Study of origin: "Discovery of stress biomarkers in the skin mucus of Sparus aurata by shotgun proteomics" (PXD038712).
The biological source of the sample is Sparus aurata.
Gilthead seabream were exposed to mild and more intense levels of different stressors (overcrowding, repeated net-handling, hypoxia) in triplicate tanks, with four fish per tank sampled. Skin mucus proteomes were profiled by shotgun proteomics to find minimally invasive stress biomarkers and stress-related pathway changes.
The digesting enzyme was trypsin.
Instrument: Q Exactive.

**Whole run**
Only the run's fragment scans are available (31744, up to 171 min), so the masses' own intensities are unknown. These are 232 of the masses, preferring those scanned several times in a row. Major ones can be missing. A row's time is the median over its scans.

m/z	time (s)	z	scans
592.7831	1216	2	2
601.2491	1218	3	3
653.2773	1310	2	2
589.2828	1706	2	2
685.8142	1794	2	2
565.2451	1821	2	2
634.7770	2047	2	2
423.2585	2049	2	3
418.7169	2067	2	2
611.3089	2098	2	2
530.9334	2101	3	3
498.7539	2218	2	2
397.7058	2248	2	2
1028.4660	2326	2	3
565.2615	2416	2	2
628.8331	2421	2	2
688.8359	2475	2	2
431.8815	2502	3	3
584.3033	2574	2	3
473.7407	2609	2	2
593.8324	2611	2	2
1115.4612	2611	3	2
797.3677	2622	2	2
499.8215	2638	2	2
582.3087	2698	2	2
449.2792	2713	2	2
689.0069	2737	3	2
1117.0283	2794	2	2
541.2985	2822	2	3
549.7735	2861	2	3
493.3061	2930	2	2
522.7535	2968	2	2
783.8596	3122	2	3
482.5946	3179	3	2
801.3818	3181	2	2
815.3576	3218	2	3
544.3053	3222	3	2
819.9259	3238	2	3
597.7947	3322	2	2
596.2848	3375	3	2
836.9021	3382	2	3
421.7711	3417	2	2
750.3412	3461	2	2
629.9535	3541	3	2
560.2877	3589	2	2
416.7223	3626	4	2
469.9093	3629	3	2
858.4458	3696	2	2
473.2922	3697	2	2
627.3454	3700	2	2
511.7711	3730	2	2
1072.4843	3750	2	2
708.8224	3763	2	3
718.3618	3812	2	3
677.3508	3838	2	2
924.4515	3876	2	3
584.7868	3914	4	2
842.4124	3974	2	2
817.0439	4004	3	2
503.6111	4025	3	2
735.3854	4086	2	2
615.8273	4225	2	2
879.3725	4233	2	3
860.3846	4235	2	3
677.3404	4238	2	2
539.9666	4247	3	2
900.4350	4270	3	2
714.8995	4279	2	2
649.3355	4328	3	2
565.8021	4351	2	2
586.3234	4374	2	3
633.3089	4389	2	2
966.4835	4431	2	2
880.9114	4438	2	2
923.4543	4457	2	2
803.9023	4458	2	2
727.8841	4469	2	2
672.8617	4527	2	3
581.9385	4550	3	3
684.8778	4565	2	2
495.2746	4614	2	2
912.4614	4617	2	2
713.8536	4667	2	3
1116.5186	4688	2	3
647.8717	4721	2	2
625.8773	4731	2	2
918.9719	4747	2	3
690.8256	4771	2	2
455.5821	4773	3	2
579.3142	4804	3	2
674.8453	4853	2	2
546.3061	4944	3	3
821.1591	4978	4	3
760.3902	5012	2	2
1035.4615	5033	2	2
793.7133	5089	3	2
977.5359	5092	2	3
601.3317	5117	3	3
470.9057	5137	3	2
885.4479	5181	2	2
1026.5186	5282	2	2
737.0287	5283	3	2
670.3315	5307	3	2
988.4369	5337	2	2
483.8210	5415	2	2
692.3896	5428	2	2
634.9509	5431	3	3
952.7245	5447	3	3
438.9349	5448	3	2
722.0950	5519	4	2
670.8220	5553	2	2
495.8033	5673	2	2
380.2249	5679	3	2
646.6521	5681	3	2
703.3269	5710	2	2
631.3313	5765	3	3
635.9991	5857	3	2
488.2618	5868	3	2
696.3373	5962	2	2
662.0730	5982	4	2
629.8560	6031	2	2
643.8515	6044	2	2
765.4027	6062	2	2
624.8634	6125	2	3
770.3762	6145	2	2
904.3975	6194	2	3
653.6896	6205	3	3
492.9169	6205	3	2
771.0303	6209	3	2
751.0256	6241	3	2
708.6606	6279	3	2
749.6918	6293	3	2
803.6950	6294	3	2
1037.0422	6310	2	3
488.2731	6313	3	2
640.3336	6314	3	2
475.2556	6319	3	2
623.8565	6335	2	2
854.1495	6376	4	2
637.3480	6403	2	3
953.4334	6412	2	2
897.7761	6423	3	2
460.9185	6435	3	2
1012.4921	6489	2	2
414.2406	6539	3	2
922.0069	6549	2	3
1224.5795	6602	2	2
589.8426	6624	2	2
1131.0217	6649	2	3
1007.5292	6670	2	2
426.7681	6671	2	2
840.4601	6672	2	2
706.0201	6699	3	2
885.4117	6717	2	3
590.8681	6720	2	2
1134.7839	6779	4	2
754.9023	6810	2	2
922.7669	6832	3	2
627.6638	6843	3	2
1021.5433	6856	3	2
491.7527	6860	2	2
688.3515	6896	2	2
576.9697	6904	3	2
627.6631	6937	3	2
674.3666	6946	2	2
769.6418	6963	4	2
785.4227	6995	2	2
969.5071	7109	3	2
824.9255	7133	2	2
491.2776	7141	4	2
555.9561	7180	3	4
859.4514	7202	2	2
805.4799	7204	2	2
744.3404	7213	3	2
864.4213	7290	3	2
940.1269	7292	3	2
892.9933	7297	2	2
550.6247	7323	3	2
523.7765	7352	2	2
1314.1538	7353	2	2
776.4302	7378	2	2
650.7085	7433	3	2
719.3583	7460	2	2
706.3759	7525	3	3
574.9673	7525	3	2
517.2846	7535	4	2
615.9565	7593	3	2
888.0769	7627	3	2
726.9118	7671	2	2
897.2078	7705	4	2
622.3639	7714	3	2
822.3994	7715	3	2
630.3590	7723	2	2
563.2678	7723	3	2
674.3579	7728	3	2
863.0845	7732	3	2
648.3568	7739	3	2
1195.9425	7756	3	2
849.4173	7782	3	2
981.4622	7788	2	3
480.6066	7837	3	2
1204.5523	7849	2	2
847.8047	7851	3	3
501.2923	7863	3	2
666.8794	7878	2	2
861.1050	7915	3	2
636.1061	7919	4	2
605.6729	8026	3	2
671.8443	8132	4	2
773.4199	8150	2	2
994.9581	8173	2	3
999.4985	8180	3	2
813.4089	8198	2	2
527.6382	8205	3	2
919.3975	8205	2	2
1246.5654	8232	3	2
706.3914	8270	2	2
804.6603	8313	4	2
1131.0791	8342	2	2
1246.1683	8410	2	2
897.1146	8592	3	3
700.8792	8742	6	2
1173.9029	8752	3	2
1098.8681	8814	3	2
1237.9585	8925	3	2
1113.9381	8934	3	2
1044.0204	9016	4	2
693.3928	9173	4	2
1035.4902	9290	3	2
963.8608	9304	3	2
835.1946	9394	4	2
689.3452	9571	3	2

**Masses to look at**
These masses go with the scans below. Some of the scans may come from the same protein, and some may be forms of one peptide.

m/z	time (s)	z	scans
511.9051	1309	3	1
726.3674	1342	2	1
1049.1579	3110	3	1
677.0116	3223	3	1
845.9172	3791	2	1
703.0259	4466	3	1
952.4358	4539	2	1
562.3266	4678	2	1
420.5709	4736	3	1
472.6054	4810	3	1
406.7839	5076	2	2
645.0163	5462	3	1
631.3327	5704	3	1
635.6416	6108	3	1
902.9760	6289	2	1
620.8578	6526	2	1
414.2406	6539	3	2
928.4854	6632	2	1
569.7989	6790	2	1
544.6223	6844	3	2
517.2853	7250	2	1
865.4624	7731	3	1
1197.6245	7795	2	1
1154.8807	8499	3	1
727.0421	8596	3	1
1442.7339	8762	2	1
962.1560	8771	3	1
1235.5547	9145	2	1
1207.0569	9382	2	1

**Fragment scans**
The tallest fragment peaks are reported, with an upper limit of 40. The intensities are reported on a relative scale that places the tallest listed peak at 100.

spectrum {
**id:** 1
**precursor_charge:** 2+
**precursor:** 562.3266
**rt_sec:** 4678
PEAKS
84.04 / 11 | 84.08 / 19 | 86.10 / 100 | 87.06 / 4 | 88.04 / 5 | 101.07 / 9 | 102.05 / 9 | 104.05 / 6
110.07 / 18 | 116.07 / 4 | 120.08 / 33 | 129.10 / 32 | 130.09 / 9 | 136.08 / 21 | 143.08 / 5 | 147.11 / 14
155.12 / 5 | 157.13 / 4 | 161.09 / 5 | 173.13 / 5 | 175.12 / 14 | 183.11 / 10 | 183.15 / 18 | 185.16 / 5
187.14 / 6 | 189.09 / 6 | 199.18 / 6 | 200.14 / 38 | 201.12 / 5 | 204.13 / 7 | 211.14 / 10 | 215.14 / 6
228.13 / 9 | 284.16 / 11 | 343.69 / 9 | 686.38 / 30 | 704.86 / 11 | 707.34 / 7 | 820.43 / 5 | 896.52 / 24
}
Fragment ions:
175.12	y1
686.38	y6
343.69	y6²⁺
896.52	y8
228.13	b2
87.06	a1
200.14	a2
183.15	internal-LP-CO
211.14	internal-LP
84.04	immonium E-H2O
86.10	immonium L/I
102.05	immonium E
Candidate peptides: {"NLPLPETAIR": "90%"}

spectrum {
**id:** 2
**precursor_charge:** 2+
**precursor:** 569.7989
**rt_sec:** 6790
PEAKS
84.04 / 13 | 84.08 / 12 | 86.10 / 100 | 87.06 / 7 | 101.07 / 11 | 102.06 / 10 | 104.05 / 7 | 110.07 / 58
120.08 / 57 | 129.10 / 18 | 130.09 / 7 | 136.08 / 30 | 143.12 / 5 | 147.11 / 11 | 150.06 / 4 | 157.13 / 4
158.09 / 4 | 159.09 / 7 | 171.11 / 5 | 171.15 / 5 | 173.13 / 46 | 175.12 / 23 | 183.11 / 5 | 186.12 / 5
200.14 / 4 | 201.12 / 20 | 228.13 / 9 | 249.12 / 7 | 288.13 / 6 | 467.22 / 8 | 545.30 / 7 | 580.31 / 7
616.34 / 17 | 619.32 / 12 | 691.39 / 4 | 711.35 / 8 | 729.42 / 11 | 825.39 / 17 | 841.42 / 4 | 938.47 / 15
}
Fragment ions:
175.12	y1
467.22	y3
580.31	y4
711.35	y5
825.39	y6
938.47	y7
201.12	b2
158.09	y1-NH3
183.11	b2-H2O
173.13	a2
200.14	internal-LN-CO
228.13	internal-LN
84.04	immonium E-H2O
86.10	immonium L/I
87.06	immonium N
102.06	immonium E
104.05	immonium M
136.08	immonium Y
Candidate peptides: {"SILNMIYER": "99%"}

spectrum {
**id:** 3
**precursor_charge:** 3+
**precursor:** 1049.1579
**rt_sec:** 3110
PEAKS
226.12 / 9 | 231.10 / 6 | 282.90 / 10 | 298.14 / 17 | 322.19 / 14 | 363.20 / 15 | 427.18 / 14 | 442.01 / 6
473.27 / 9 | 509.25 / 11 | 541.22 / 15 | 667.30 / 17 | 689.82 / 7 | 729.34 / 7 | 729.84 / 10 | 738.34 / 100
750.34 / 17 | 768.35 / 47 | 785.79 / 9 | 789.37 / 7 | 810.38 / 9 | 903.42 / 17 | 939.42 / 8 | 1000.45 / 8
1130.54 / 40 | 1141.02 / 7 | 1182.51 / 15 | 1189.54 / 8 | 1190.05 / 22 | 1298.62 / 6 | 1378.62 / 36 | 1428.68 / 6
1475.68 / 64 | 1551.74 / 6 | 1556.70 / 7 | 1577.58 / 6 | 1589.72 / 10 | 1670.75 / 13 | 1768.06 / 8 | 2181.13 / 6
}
Fragment ions:
509.25	y5
810.38	y8
939.42	y9
1182.51	y11
1378.62	y13
689.82	y13²⁺
1475.68	y14
738.34	y14²⁺
1589.72	y15
1141.02	y22²⁺
1189.54	y23²⁺
322.19	b3
667.30	b6
768.35	b7
1130.54	b11
1298.62	b13
1556.70	b15
1670.75	b16
729.34	y14-H2O²⁺
750.34	b7-H2O
231.10	internal-ET
298.14	internal-PAE
363.20	internal-PPPA
427.18	internal-PAEE
541.22	internal-PAEEN
Candidate peptides: {"AHLSEETPPPAPAEENPPVNEEATESSSTK": "90%"}

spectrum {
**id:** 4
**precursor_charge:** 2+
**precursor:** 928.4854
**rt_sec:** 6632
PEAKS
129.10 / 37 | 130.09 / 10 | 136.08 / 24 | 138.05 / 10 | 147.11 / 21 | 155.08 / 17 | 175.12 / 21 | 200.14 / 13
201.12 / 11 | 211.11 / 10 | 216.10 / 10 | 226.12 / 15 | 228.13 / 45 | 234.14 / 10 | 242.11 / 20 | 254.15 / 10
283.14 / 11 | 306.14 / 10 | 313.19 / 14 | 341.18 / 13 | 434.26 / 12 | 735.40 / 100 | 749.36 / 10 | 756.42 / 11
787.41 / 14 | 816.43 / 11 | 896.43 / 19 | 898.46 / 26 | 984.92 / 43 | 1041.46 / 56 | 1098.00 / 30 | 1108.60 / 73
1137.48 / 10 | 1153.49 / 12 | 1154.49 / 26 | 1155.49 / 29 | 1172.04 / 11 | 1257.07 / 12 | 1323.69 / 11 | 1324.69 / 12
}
Fragment ions:
147.11	y1
234.14	y2
434.26	y4
735.40	y7
898.46	y8
1108.60	y10
1323.69	y12
228.13	b2
129.10	y1-H2O
130.09	y1-NH3
211.11	b2-NH3
200.14	a2
155.08	internal-PG
201.12	internal-TV
216.10	internal-SQ
226.12	internal-QP
306.14	internal-TGF
136.08	immonium Y
1324.69	y12 M+1
Candidate peptides: {"VQTGFSQPLYPGFTVSK": "99%"}

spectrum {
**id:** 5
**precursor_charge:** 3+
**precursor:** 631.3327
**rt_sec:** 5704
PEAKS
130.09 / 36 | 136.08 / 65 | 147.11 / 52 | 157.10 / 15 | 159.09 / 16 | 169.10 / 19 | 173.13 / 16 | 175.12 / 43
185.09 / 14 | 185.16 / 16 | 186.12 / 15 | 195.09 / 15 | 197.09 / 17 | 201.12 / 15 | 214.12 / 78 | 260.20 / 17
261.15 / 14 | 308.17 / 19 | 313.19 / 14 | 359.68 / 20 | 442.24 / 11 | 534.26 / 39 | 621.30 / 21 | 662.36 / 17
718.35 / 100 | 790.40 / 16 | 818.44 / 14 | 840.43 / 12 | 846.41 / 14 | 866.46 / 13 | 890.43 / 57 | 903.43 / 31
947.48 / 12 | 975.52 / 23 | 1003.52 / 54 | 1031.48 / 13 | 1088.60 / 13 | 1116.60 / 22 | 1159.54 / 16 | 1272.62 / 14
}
Fragment ions:
175.12	y1
534.26	y4
621.30	y5
718.35	y6
359.68	y6²⁺
846.41	y8
903.43	y9
1031.48	y10
1159.54	y11
1272.62	y12
790.40	y15²⁺
214.12	b2
313.19	b3
197.09	b2-NH3
186.12	a2
157.10	internal-PS-CO
169.10	internal-AP
185.09	internal-PS
195.09	internal-GH
308.17	internal-LGH
Candidate peptides: {"VNVLGHLQQGGAPSPFDR": "99%"}

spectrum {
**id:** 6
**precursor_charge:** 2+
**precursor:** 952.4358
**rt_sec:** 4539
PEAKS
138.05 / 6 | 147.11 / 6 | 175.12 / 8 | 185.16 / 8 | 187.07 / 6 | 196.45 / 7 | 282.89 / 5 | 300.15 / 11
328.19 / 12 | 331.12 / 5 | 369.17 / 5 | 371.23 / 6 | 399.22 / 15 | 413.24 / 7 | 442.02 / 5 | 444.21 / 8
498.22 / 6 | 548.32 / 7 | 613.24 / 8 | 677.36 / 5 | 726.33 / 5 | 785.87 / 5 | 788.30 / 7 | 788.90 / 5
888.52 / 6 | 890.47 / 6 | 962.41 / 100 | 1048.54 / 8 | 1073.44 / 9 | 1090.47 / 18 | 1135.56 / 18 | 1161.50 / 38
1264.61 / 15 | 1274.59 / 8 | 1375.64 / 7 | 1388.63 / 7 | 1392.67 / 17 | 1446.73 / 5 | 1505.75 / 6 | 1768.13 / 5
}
Fragment ions:
175.12	y1
962.41	y8
1090.47	y9
1161.50	y10
1274.59	y11
1388.63	y12
187.07	b2
300.15	b3
1073.44	y9-NH3
369.17	b4-H2O
498.22	b5-H2O
613.24	b6-NH3
726.33	b7-NH3
331.12	internal-SEN
444.21	internal-ISEN
Candidate peptides: {"GEISENIAQPGPNC[+57.0215]FDR": "99%"}

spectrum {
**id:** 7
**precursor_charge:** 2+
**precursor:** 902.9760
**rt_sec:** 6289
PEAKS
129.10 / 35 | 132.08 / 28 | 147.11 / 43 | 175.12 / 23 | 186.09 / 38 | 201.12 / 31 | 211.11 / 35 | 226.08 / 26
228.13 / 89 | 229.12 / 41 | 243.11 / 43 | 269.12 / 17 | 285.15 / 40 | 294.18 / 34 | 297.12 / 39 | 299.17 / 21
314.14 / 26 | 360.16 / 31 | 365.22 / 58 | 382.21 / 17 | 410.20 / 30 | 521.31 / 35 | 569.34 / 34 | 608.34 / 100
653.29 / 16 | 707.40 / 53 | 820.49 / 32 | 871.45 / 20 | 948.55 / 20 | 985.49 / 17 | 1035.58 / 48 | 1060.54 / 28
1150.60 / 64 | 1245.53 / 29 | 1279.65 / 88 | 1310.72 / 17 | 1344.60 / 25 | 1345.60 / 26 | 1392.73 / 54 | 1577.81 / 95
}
Fragment ions:
147.11	y1
294.18	y2
365.22	y3
521.31	y5
608.34	y6
707.40	y7
820.49	y8
948.55	y9
1035.58	y10
1150.60	y11
1279.65	y12
1392.73	y13
1577.81	y16
228.13	b2
285.15	b3
129.10	y1-H2O
211.11	b2-NH3
186.09	internal-QG
243.11	internal-QGG
299.17	internal-GGAL
314.14	internal-QGGA
Candidate peptides: {"VQGGALEDSQLVSGVAFK": "99%"}

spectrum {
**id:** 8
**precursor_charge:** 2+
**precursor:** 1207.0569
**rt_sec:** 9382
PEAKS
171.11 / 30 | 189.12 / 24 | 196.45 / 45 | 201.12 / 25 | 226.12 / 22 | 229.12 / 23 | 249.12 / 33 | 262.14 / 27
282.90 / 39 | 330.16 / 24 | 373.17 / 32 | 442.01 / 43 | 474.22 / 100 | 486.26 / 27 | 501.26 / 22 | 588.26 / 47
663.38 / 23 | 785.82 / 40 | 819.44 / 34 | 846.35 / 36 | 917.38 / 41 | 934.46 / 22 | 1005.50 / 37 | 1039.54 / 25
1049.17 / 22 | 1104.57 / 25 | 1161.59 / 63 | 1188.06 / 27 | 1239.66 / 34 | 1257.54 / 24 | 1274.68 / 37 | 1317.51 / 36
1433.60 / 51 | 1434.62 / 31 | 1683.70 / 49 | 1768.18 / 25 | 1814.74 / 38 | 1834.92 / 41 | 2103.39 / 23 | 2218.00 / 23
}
Fragment ions:
262.14	y2
474.22	y4
588.26	y5
846.35	y7
917.38	y8
1433.60	y13
1683.70	y15
1814.74	y16
171.11	b2
486.26	b5
1317.51	y12-NH3
Candidate peptides: {"GLIDSLMSYVQSCVAEENPDDK": "90%"}

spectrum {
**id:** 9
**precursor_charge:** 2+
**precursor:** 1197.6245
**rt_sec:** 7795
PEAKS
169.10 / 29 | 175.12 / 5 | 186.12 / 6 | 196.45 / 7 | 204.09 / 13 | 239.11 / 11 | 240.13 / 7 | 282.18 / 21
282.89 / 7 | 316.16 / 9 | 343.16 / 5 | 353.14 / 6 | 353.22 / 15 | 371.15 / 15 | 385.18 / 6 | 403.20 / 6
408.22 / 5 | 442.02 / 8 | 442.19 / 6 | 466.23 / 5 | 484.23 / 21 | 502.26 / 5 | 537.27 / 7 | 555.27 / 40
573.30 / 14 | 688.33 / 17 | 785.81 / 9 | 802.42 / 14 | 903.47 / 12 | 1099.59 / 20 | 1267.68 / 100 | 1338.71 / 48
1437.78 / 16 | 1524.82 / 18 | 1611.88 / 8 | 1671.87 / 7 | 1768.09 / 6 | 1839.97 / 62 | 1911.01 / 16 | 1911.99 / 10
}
Fragment ions:
175.12	y1
802.42	y7
903.47	y8
1099.59	y10
1267.68	y12
1338.71	y13
1437.78	y14
1524.82	y15
1671.87	y16
1839.97	y18
1911.01	y19
371.15	b4
484.23	b5
555.27	b6
688.33	y6-NH3
353.14	b4-H2O
466.23	b5-H2O
537.27	b6-H2O
343.16	a4
169.10	internal-PA
240.13	internal-APA
282.18	internal-PAL
316.16	internal-PAF
353.22	internal-PALA
403.20	internal-PAFS
502.26	internal-PAFSV
573.30	internal-PAFSVA
Candidate peptides: {"SDPALAPAFSVAPAPVTPSAQIMR": "99%"}

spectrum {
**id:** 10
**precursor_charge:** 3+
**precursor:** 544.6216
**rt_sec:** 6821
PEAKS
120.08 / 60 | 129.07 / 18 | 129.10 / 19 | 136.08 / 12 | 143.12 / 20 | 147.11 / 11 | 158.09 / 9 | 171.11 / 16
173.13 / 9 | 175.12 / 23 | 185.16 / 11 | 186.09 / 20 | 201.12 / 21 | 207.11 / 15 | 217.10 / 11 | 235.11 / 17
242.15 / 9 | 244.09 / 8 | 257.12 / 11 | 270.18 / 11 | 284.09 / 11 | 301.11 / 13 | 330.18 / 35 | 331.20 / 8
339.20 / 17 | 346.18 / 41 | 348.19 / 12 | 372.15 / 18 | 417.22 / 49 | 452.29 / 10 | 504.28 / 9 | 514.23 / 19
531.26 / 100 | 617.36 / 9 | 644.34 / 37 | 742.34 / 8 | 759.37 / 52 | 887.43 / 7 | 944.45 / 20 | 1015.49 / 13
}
Fragment ions: no ion series assigned
Candidate peptides: none found

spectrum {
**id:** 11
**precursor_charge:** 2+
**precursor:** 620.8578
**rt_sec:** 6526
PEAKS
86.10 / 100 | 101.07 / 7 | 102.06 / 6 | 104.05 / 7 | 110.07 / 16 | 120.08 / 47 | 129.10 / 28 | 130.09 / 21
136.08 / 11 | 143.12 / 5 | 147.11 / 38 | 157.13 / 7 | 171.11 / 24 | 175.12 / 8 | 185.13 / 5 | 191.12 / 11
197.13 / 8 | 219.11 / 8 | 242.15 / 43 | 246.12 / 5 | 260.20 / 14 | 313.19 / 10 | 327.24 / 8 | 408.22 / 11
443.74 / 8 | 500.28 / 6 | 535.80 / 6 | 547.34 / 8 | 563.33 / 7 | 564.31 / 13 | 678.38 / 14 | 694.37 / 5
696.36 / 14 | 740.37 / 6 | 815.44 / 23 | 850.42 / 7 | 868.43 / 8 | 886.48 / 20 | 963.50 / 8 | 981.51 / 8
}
Fragment ions:
147.11	y1
260.20	y2
547.34	y5
678.38	y6
815.44	y7
408.22	y7²⁺
886.48	y8
443.74	y8²⁺
500.28	y9²⁺
535.80	y10²⁺
564.31	y11²⁺
171.11	b2
242.15	b3
563.33	b6
694.37	b7
868.43	b9
981.51	b10
129.10	y1-H2O
130.09	y1-NH3
850.42	b9-H2O
963.50	b10-H2O
143.12	a2
157.13	internal-AL-CO
185.13	internal-AL
313.19	internal-GALA
86.10	immonium L/I
104.05	immonium M
110.07	immonium H
Candidate peptides: {"LGALAHMSSLLK": "99%"}

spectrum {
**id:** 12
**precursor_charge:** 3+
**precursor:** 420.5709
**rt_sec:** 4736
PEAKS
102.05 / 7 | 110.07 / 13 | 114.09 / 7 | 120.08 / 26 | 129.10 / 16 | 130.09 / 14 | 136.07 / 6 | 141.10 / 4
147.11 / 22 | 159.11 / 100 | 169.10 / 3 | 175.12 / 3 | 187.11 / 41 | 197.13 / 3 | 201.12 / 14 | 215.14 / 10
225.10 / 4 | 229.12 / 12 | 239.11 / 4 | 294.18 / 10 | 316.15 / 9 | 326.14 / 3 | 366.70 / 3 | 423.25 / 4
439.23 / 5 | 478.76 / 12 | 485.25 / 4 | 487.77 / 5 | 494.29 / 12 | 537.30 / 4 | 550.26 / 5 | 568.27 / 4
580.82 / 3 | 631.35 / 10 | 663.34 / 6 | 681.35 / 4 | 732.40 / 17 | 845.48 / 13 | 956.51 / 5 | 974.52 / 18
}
Fragment ions:
147.11	y1
294.18	y2
494.29	y4
631.35	y5
732.40	y6
366.70	y6²⁺
845.48	y7
423.25	y7²⁺
974.52	y8
487.77	y8²⁺
537.30	y9²⁺
580.82	y10²⁺
187.11	b2
129.10	y1-H2O
130.09	y1-NH3
956.51	y8-H2O
478.76	y8-H2O²⁺
169.10	b2-H2O
159.11	a2
197.13	internal-LT-H2O
201.12	internal-SL
215.14	internal-LT
225.10	internal-HS
229.12	internal-VE
239.11	internal-TH
316.15	internal-SVE
326.14	internal-THS
439.23	internal-LTHS
485.25	internal-HSLF
102.05	immonium E
110.07	immonium H
120.08	immonium F
Candidate peptides: {"VSVELTHSLFK": "99%"}

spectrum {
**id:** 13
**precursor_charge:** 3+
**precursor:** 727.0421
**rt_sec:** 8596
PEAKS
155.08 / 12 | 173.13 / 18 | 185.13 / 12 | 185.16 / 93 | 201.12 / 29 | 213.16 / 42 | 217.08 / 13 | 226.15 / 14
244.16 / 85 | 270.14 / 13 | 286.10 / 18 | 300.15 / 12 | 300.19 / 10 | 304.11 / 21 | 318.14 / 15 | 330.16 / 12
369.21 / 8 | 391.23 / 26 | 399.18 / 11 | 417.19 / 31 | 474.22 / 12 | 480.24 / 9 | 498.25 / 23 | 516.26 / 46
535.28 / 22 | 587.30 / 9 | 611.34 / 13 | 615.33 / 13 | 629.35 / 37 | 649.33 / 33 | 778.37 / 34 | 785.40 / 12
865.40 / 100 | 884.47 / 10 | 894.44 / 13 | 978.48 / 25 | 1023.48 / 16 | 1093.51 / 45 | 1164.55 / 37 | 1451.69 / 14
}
Fragment ions:
244.16	y2
391.23	y3
535.28	y5
649.33	y6
778.37	y7
865.40	y8
978.48	y9
1093.51	y10
1164.55	y11
1451.69	y14
213.16	b2
300.19	b3
516.26	b5
629.35	b6
226.15	y2-H2O
369.21	b4-H2O
498.25	b5-H2O
611.34	b6-H2O
884.47	b9-H2O
185.16	a2
173.13	internal-IS-CO
185.13	internal-LA
201.12	internal-IS
217.08	internal-SE
286.10	internal-SSE-H2O
300.15	internal-LAD
304.11	internal-SSE
330.16	internal-SEL
417.19	internal-ISSE
Candidate peptides: {"VISSELVSSLADLSENGSFPK": "99%"}

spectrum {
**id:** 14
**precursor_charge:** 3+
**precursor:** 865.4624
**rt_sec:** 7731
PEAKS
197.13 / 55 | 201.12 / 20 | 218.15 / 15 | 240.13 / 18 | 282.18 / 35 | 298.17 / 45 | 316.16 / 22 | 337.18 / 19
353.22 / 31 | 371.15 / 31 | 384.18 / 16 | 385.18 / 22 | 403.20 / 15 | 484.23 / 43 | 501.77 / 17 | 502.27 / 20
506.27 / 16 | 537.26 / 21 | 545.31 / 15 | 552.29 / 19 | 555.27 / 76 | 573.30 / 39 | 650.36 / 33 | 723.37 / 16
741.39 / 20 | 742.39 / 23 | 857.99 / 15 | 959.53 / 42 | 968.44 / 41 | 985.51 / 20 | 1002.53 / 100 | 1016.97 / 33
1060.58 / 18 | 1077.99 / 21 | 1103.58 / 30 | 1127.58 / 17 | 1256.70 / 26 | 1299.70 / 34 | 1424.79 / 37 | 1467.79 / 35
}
Fragment ions:
218.15	y2
506.27	y4
1002.53	y9
501.77	y9²⁺
1103.58	y10
552.29	y10²⁺
1299.70	y12
650.36	y12²⁺
1467.79	y14
371.15	b4
484.23	b5
555.27	b6
723.37	b8
1127.58	b12
201.12	y2-NH3
985.51	y9-NH3
537.26	b6-H2O
197.13	internal-PV
240.13	internal-APA
282.18	internal-PAL
298.17	internal-PVT
316.16	internal-PAF
337.18	internal-APAP
353.22	internal-PALA
384.18	internal-PSAQ
403.20	internal-PAFS
573.30	internal-PAFSVA
502.27	y9²⁺ M+1
Candidate peptides: {"SDPALAPAFSVAPAPVTPSAQIMR[+0.9840]AK": "40%"}

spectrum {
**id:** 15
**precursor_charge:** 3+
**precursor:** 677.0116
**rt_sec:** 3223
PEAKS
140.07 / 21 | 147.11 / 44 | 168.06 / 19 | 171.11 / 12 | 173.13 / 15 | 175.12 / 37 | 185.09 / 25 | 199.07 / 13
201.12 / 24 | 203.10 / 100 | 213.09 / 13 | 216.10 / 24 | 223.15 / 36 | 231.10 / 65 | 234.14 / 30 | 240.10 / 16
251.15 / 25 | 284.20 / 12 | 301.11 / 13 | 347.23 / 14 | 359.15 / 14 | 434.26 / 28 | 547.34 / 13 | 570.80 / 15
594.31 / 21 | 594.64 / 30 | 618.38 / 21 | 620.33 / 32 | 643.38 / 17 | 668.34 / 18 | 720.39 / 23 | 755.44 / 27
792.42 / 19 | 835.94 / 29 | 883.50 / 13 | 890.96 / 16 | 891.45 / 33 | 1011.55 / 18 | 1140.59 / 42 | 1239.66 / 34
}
Fragment ions:
147.11	y1
234.14	y2
347.23	y3
434.26	y4
547.34	y5
618.38	y6
755.44	y7
883.50	y8
1011.55	y9
1140.59	y10
570.80	y10²⁺
1239.66	y11
620.33	y11²⁺
720.39	y13²⁺
792.42	y15²⁺
835.94	y16²⁺
231.10	b2
359.15	b3
890.96	y17-H2O²⁺
891.45	y17-NH3²⁺
213.09	b2-H2O
203.10	a2
173.13	internal-SI-CO
201.12	internal-SI
216.10	internal-QS
Candidate peptides: {"TEQSGSSIVEQQHALSLSK": "99%"}

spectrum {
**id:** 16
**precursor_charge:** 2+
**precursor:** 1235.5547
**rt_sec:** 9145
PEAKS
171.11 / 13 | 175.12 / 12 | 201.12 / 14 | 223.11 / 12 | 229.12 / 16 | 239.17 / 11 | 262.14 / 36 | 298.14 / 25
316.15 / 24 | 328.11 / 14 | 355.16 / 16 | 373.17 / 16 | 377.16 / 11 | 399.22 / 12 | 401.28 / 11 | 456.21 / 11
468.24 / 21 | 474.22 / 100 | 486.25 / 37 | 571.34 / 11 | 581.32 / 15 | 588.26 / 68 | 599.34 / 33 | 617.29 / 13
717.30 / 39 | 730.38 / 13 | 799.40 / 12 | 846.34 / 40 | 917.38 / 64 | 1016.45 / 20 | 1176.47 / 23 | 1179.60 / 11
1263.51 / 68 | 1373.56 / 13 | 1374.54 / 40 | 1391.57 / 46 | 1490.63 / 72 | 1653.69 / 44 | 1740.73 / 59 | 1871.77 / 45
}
Compared with scan 8, this peptide measures about 57.00 Da heavier. Shared peaks include that scan's b2, b5, y2, y4, y5, y7 and y8. Moved by the same mass: that scan's y15 to 1740.73, y16 to 1871.77.
Fragment ions:
262.14	y2
377.16	y3
474.22	y4
588.26	y5
717.30	y6
846.34	y7
917.38	y8
1016.45	y9
1176.47	y10
1263.51	y11
1391.57	y12
1490.63	y13
1653.69	y14
1740.73	y15
1871.77	y16
171.11	b2
399.22	b4
486.25	b5
599.34	b6
730.38	b7
456.21	y4-H2O
1373.56	y12-H2O
1374.54	y12-NH3
468.24	b5-H2O
581.32	b6-H2O
799.40	b8-H2O
571.34	a6
201.12	internal-SL
229.12	internal-ID
298.14	internal-IDS-H2O
316.15	internal-IDS
328.11	internal-PDD
Candidate peptides: {"GLIDSLMSYVQSC[+57.0215]VAEENPDDK": "99%"}

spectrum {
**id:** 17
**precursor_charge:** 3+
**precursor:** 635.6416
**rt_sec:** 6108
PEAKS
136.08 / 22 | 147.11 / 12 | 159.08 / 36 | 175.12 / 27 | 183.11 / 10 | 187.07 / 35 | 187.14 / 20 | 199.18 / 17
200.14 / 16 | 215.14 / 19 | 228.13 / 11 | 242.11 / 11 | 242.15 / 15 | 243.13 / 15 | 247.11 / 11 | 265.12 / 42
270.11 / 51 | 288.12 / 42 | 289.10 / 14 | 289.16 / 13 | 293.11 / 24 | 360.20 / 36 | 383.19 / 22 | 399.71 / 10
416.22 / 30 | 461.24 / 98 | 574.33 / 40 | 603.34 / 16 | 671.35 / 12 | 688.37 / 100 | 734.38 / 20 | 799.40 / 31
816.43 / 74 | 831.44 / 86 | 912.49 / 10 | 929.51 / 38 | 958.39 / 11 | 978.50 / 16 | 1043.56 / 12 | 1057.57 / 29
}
Fragment ions:
175.12	y1
289.16	y2
360.20	y3
461.24	y4
574.33	y5
688.37	y6
816.43	y7
929.51	y8
1057.57	y10
187.07	b2
288.12	b3
671.35	y6-NH3
799.40	y7-NH3
399.71	y7-H2O²⁺
912.49	y8-NH3
270.11	b3-H2O
383.19	b4-H2O
958.39	b10-H2O
159.08	a2
187.14	internal-TL-CO
200.14	internal-NL-CO
215.14	internal-TL
228.13	internal-NL
242.15	internal-LQ
243.13	internal-LE
289.10	internal-C[+57.0215]GA
Candidate peptides: {"DATLEASC[+57.0215]GALQNLTANR": "99%"}
Another precursor seems to contribute: EYFPMEVVTR (2+), giving b2 293.11, y5 603.34, y6 734.38, y7 831.44, y8 978.50

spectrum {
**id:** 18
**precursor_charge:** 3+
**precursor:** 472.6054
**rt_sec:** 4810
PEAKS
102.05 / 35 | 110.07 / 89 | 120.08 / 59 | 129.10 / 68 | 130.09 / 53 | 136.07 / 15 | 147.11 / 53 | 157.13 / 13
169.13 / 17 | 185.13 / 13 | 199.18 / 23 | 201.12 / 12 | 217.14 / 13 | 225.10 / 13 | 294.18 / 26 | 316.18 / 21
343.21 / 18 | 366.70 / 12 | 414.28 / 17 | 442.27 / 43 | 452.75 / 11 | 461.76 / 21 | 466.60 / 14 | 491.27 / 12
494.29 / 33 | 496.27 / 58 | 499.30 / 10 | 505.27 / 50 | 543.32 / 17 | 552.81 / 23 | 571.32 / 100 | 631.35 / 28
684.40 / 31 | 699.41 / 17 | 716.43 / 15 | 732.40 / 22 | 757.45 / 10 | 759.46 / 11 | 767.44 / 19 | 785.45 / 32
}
Against scan 12, the neutral mass is about 156.10 Da heavier. Recurring here: that scan's y1, y2, y4, y5, y6 and y6²⁺. Shifted by that mass: scan 12's b2 to 343.21 (b3 here).
Fragment ions:
147.11	y1
294.18	y2
494.29	y4
631.35	y5
316.18	y5²⁺
732.40	y6
366.70	y6²⁺
343.21	b3
442.27	b4
571.32	b5
684.40	b6
785.45	b7
461.76	b8²⁺
505.27	b9²⁺
129.10	y1-H2O
130.09	y1-NH3
120.08	b2-NH3²⁺
767.44	b7-H2O
452.75	b8-H2O²⁺
496.27	b9-H2O²⁺
552.81	b10-H2O²⁺
414.28	a4
543.32	a5
757.45	a7
466.60	p-H2O³⁺
201.12	internal-SL
225.10	internal-HS
102.05	immonium E
110.07	immonium H
Candidate peptides: {"RVSVELTHSLFK": "99%"}

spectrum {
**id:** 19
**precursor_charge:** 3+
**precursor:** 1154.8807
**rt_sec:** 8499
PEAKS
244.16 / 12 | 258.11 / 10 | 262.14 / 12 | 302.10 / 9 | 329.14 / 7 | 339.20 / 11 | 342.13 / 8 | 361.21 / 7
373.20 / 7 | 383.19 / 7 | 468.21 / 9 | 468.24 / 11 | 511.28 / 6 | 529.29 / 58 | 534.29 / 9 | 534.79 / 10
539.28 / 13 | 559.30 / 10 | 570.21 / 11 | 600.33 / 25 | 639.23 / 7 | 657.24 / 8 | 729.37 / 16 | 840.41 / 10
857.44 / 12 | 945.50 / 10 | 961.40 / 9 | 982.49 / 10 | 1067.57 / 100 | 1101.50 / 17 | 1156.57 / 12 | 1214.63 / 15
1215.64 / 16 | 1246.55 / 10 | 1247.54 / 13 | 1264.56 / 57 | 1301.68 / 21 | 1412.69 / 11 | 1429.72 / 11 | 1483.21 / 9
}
Fragment ions:
262.14	y2
361.21	y3
529.29	y5
600.33	y6
729.37	y7
857.44	y8
1067.57	y10
534.29	y10²⁺
1214.63	y11
1429.72	y13
302.10	b3
1101.50	b10
1264.56	b11
511.28	y5-H2O
840.41	y8-NH3
1412.69	y13-NH3
468.21	b5-H2O
1246.55	b11-H2O
258.11	internal-QE
329.14	internal-QEA
339.20	internal-PIQ
342.13	internal-PED
383.19	internal-PAVD
468.24	internal-PIQE
539.28	internal-PIQEA
570.21	internal-PEDNN
657.24	internal-PEDNNS
534.79	y10²⁺ M+1
1215.64	y11 M+1
Candidate peptides: {"EGDLAMISHFYPEDNNSLQSFPIQEAPAVDK": "90%"}

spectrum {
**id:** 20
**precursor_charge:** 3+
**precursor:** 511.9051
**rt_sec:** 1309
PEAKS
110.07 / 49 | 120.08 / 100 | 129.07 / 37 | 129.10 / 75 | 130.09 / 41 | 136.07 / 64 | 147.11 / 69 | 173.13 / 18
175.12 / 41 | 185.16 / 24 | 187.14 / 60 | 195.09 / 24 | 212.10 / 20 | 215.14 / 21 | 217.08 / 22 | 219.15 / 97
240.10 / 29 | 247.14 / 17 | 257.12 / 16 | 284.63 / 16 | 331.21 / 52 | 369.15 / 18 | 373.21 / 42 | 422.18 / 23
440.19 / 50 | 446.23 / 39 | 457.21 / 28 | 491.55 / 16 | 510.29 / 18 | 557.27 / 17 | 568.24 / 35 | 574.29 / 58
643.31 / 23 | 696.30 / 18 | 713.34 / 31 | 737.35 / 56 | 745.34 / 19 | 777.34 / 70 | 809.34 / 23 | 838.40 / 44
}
Fragment ions:
175.12	y1
331.21	y3
446.23	y4
574.29	y5
737.35	y6
838.40	y7
195.09	b2
369.15	b4
440.19	b5
568.24	b6
284.63	b6²⁺
696.30	b7
557.27	y5-NH3
422.18	b5-H2O
110.07	immonium H
136.07	immonium Y
Candidate peptides: {"HGSSAQQTYQDGVR": "99%"}

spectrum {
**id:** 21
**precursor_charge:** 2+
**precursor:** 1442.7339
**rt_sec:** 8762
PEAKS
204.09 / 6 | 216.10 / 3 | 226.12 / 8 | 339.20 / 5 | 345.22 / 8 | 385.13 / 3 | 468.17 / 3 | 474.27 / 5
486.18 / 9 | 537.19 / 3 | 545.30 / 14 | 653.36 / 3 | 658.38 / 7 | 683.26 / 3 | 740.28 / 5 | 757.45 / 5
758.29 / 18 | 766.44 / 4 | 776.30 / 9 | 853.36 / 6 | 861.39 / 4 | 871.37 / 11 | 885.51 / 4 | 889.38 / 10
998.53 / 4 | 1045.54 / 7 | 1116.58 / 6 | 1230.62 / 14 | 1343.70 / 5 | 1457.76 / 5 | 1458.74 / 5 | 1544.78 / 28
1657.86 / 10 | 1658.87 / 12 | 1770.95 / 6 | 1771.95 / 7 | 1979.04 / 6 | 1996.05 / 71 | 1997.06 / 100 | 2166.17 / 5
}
Fragment ions:
345.22	y3
474.27	y4
545.30	y5
658.38	y6
757.45	y7
885.51	y8
1045.54	y9
1116.58	y10
1230.62	y11
1343.70	y12
1457.76	y13
1544.78	y14
1657.86	y15
1770.95	y16
1996.05	y18
998.53	y18²⁺
2166.17	y20
776.30	b8
889.38	b9
1979.04	y18-NH3
385.13	b4-H2O
486.18	b5-H2O
758.29	b8-H2O
871.37	b9-H2O
861.39	a9
216.10	internal-SQ
226.12	internal-PQ
339.20	internal-IPQ
653.36	internal-PQLISN
1658.87	y15 M+1
1771.95	y16 M+1
1997.06	y18 M+1
Candidate peptides: {"EGTDTSQGIPQLISNINAC[+57.0215]QVIAEAVR": "99%"}

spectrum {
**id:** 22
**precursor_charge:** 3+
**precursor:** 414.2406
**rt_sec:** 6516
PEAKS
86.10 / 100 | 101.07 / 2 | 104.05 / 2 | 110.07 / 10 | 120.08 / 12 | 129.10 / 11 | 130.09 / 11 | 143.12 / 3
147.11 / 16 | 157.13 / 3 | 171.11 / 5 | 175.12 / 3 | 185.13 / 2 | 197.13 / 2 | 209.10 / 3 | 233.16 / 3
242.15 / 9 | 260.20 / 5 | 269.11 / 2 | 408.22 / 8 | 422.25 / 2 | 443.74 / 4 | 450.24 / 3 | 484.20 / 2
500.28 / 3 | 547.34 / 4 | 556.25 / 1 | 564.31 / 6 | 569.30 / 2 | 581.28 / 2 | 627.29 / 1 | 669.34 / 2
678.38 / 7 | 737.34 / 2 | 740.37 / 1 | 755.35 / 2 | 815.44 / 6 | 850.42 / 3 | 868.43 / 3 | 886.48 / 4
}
Same neutral mass as scan 11, in a different charge state and at about the same time. The peaks in common include scan 11's y5, y6, y7, y7²⁺, y8, y8²⁺, y9²⁺ and y11²⁺.
Fragment ions:
147.11	y1
260.20	y2
547.34	y5
678.38	y6
815.44	y7
408.22	y7²⁺
886.48	y8
443.74	y8²⁺
500.28	y9²⁺
564.31	y11²⁺
171.11	b2
242.15	b3
868.43	b9
129.10	y1-H2O
130.09	y1-NH3
850.42	b9-H2O
143.12	a2
157.13	internal-AL-CO
185.13	internal-AL
209.10	internal-AH
269.11	internal-HM
86.10	immonium L/I
104.05	immonium M
110.07	immonium H
Candidate peptides: {"LGALAHMSSLLK": "99%"}

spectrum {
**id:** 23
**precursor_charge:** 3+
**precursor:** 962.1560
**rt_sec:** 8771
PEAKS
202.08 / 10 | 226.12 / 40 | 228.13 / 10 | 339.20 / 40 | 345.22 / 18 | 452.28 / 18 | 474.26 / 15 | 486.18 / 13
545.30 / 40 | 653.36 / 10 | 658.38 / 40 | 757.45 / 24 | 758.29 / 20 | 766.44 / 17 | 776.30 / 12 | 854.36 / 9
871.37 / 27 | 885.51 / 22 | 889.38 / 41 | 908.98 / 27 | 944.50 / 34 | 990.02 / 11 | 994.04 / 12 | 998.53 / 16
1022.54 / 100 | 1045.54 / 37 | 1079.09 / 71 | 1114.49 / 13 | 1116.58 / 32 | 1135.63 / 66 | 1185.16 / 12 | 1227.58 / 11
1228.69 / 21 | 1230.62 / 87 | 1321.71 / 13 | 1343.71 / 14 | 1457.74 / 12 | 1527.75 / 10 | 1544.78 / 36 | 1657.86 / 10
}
The same neutral mass as scan 21, at another charge and at about the same time. The peaks in common include that scan's y9, y10, y11, y12, y13, y14, y15 and y18²⁺.
Fragment ions:
345.22	y3
474.26	y4
545.30	y5
658.38	y6
757.45	y7
885.51	y8
1045.54	y9
1116.58	y10
1230.62	y11
1343.71	y12
1457.74	y13
1544.78	y14
1657.86	y15
998.53	y18²⁺
776.30	b8
889.38	b9
1114.49	b11
1227.58	b12
1527.75	y14-NH3
990.02	y18-NH3²⁺
486.18	b5-H2O
758.29	b8-H2O
871.37	b9-H2O
202.08	internal-SN
226.12	internal-PQ
228.13	internal-NI
339.20	internal-IPQ
452.28	internal-IPQL
653.36	internal-PQLISN
Candidate peptides: {"EGTDTSQGIPQLISNINAC[+57.0215]QVIAEAVR": "99%"}

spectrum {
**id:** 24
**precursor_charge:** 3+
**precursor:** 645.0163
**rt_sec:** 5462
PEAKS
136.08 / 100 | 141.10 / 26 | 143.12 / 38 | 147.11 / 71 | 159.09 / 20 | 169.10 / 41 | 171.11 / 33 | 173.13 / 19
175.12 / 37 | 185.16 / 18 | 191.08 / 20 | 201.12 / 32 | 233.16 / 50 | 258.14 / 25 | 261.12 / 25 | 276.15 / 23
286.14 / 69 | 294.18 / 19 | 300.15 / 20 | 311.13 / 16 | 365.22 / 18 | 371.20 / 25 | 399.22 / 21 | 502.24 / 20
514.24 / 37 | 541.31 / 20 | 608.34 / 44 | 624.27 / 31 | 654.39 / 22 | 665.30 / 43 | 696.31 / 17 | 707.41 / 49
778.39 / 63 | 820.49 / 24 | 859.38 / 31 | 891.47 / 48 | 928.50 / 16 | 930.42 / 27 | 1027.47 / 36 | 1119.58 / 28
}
Against scan 7, the neutral mass is about 128.09 Da heavier. Shared peaks include scan 7's y1, y2, y3, y6, y7 and y8.
Fragment ions:
147.11	y1
294.18	y2
365.22	y3
608.34	y6
707.41	y7
820.49	y8
541.31	b6
654.39	b7
Candidate peptides: {"KVQGGALEDSQLVSGVAFK": "90%"}

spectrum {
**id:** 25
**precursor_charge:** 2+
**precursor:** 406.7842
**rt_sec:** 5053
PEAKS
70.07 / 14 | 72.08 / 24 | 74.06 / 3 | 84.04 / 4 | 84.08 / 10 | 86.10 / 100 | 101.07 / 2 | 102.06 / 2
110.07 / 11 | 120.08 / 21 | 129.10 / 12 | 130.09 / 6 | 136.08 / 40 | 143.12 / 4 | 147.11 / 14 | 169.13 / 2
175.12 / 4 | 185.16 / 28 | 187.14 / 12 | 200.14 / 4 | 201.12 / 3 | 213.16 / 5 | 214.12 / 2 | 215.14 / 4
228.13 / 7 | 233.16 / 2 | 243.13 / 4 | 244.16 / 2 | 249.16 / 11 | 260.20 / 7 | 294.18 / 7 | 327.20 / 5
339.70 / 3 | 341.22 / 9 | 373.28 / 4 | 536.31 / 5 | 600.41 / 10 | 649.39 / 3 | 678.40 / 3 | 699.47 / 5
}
Fragment ions:
147.11	y1
260.20	y2
373.28	y3
600.41	y5
699.47	y6
213.16	b2
327.20	b3
129.10	y1-H2O
130.09	y1-NH3
185.16	a2
200.14	internal-NL-CO
214.12	internal-VN
228.13	internal-NL
341.22	internal-NLL
72.08	immonium V
84.08	immonium K-NH3
86.10	immonium L/I
Candidate peptides: {"LVNLLLK": "98%"}

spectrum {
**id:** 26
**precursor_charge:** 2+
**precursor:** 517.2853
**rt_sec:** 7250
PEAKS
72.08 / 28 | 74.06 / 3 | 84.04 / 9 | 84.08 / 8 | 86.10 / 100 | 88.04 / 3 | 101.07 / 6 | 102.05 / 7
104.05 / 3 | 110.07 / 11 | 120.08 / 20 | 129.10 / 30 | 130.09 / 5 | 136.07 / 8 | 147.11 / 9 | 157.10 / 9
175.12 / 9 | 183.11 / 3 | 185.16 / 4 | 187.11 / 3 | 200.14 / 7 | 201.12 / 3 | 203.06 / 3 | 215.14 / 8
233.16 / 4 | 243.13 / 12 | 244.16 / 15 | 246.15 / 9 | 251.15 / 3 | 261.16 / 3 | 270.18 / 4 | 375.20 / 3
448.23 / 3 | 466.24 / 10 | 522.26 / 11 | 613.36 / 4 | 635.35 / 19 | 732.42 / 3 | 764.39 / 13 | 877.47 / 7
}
Fragment ions:
175.12	y1
246.15	y2
375.20	y3
522.26	y4
635.35	y5
764.39	y6
877.47	y7
157.10	b2
270.18	b3
129.10	a2
215.14	internal-LE-CO
233.16	internal-LF-CO
243.13	internal-LE
261.16	internal-LF
72.08	immonium V
84.04	immonium E-H2O
86.10	immonium L/I
102.05	immonium E
120.08	immonium F
Candidate peptides: {"GVLELFEAR": "99%"}

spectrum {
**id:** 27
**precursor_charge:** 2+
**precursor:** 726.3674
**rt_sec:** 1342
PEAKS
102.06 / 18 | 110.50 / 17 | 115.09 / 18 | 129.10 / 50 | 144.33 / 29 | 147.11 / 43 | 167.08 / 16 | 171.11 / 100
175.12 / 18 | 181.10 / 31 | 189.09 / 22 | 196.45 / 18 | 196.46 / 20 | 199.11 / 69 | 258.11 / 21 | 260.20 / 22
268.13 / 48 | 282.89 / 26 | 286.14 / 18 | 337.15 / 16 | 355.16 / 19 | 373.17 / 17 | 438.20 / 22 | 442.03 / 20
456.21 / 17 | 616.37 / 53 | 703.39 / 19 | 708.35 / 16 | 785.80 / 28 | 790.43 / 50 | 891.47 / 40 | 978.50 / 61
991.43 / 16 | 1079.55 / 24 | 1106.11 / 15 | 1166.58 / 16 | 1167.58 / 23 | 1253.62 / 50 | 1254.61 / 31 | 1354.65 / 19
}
Fragment ions:
147.11	y1
260.20	y2
616.37	y6
703.39	y7
790.43	y8
891.47	y9
978.50	y10
1079.55	y11
1166.58	y12
1253.62	y13
1354.65	y14
199.11	b2
286.14	b3
373.17	b4
129.10	y1-H2O
181.10	b2-H2O
268.13	b3-H2O
355.16	b4-H2O
456.21	b5-H2O
171.11	a2
189.09	internal-TS
1167.58	y12 M+1
Candidate peptides: {"PTSSTSTSSPSTALK": "99%"}

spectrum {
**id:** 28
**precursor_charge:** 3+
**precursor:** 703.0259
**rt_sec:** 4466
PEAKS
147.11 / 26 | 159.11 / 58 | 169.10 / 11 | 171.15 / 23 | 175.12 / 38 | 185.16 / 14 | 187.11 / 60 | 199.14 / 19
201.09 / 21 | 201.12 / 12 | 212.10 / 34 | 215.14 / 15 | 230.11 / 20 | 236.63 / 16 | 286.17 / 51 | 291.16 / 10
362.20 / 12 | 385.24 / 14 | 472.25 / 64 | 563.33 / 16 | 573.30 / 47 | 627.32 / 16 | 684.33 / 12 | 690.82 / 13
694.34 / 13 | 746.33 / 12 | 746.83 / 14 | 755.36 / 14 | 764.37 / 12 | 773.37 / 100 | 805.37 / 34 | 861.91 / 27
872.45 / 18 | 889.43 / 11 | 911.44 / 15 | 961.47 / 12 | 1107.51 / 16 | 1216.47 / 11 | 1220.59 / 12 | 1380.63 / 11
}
Fragment ions:
147.11	y1
291.16	y3
362.20	y4
627.32	y6
764.37	y7
1107.51	y10
1220.59	y11
1380.63	y12
690.82	y12²⁺
805.37	y14²⁺
861.91	y15²⁺
911.44	y16²⁺
187.11	b2
286.17	b3
385.24	b4
472.25	y5-H2O
236.63	y5-H2O²⁺
746.33	y13-NH3²⁺
169.10	b2-H2O
159.11	a2
171.15	internal-VV-CO
199.14	internal-VV
212.10	internal-TQ-H2O
215.14	internal-IT
230.11	internal-TQ
746.83	y13-NH3²⁺ M+1
Candidate peptides: {"SVVVITQC[+57.0215]IDDLHHQAGSK": "99%"}

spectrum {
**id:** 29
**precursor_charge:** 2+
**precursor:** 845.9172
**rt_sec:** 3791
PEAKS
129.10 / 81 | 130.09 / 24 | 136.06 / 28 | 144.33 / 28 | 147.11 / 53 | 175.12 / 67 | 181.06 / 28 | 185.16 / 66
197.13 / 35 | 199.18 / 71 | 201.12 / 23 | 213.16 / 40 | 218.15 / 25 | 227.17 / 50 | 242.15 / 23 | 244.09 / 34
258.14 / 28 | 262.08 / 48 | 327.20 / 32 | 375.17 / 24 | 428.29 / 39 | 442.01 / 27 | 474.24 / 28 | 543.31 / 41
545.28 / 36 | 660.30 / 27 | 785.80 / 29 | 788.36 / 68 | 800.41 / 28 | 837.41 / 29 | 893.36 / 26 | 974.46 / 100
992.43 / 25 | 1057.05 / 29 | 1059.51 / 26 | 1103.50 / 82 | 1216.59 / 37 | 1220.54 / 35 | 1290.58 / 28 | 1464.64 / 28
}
Fragment ions:
147.11	y1
543.31	y5
800.41	y7
1059.51	y9
1290.58	y11
1464.64	y13
227.17	b2
129.10	y1-H2O
130.09	y1-NH3
258.14	y2-H2O
199.18	a2
Candidate peptides: {"ILSSAC[+57.0215]MQEQGPLEK": "90%"}
Another precursor seems to contribute: LVNM[+15.9949]LESVQDNQQR (2+), giving y1 175.12, b2 213.16, b3 327.20, b4 474.24, y4 545.28, y5 660.30, y6 788.36, y8 974.46, y9 1103.50, y10 1216.59

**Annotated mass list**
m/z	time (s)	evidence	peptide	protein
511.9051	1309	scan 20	HGSSAQQTYQDGVR	JUP
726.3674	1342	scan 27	PTSSTSTSSPSTALK	RREB1
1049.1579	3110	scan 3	AHLSEETPPPAPAEENPPVNEEATESSSTK	RREB1
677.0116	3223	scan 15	TEQSGSSIVEQQHALSLSK	RREB1
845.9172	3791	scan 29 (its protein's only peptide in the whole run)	ILSSAC[+57.0215]MQEQGPLEK	Signal transducer and activator of transcription (A0A671V6R4) (rests on one peptide)
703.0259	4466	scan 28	SVVVITQC[+57.0215]IDDLHHQAGSK	sirt5b
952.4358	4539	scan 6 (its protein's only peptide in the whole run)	GEISENIAQPGPNC[+57.0215]FDR	RGS13 (rests on one peptide)
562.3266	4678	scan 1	NLPLPETAIR	XAB2
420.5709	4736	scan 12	VSVELTHSLFK	JUP
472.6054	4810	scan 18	RVSVELTHSLFK	JUP
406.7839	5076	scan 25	LVNLLLK	JUP
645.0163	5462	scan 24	KVQGGALEDSQLVSGVAFK	CCT7
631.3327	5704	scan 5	VNVLGHLQQGGAPSPFDR	PFKL
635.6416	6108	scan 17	DATLEASC[+57.0215]GALQNLTANR	PKP1
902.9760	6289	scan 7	VQGGALEDSQLVSGVAFK	CCT7
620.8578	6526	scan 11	LGALAHMSSLLK	PKP1
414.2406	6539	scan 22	LGALAHMSSLLK	PKP1
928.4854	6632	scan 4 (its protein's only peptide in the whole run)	VQTGFSQPLYPGFTVSK	Tripartite motif-containing protein 16-like (A0A671TW55) (rests on one peptide)
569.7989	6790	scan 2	SILNMIYER	XAB2
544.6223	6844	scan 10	unknown	-
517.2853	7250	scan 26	GVLELFEAR	PFKL
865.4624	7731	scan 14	SDPALAPAFSVAPAPVTPSAQIMR[+0.9840]AK (only a guess)	PKP1, if the peptide is right
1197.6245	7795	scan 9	SDPALAPAFSVAPAPVTPSAQIMR	PKP1
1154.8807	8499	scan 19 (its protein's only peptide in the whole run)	EGDLAMISHFYPEDNNSLQSFPIQEAPAVDK	NR2C2AP (rests on one peptide)
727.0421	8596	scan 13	VISSELVSSLADLSENGSFPK	PKP1
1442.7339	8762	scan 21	EGTDTSQGIPQLISNINAC[+57.0215]QVIAEAVR	CCT7
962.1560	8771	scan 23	EGTDTSQGIPQLISNINAC[+57.0215]QVIAEAVR	CCT7
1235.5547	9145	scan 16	GLIDSLMSYVQSC[+57.0215]VAEENPDDK	PKP1
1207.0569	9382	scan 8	GLIDSLMSYVQSCVAEENPDDK	PKP1

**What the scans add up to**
- Scans 1 and 2: 2 peptides of Pre-mRNA-splicing factor SYF1 (XAB2, A0A671XFX3). These scans cover residues 73-81 and 180-189 of its 855 residues.
- Scans 3, 15 and 27: 3 peptides of Ras-responsive element-binding protein 1 (RREB1, A0A671WQ15). These scans cover residues 1060-1078, 1127-1141 and 1546-1575 of its 1896 residues.
- Scans 5 and 26: 2 peptides of ATP-dependent 6-phosphofructokinase (PFKL, A0A671Z490). These scans cover residues 505-513 and 657-674 of its 782 residues.
- Scans 7, 21, 23 and 24: 3 peptides of T-complex protein 1 subunit eta (CCT7, A0A671TU70). These scans cover residues 31-57 and 219-237 of its 574 residues.
- Scans 8, 9, 11, 13, 16, 17 and 22: 5 peptides of Plakophilin 1 (PKP1, A0A671YI06). These scans cover residues 143-166, 427-448, 543-560, 575-586 and 659-679 of its 727 residues. Scan 14 may belong here too.
- Scans 12, 18, 20 and 25: 4 peptides of Junction plakoglobin a (JUP, A0A671TTF4). These scans cover residues 514-520, 528-541 and 649-660 of its 724 residues.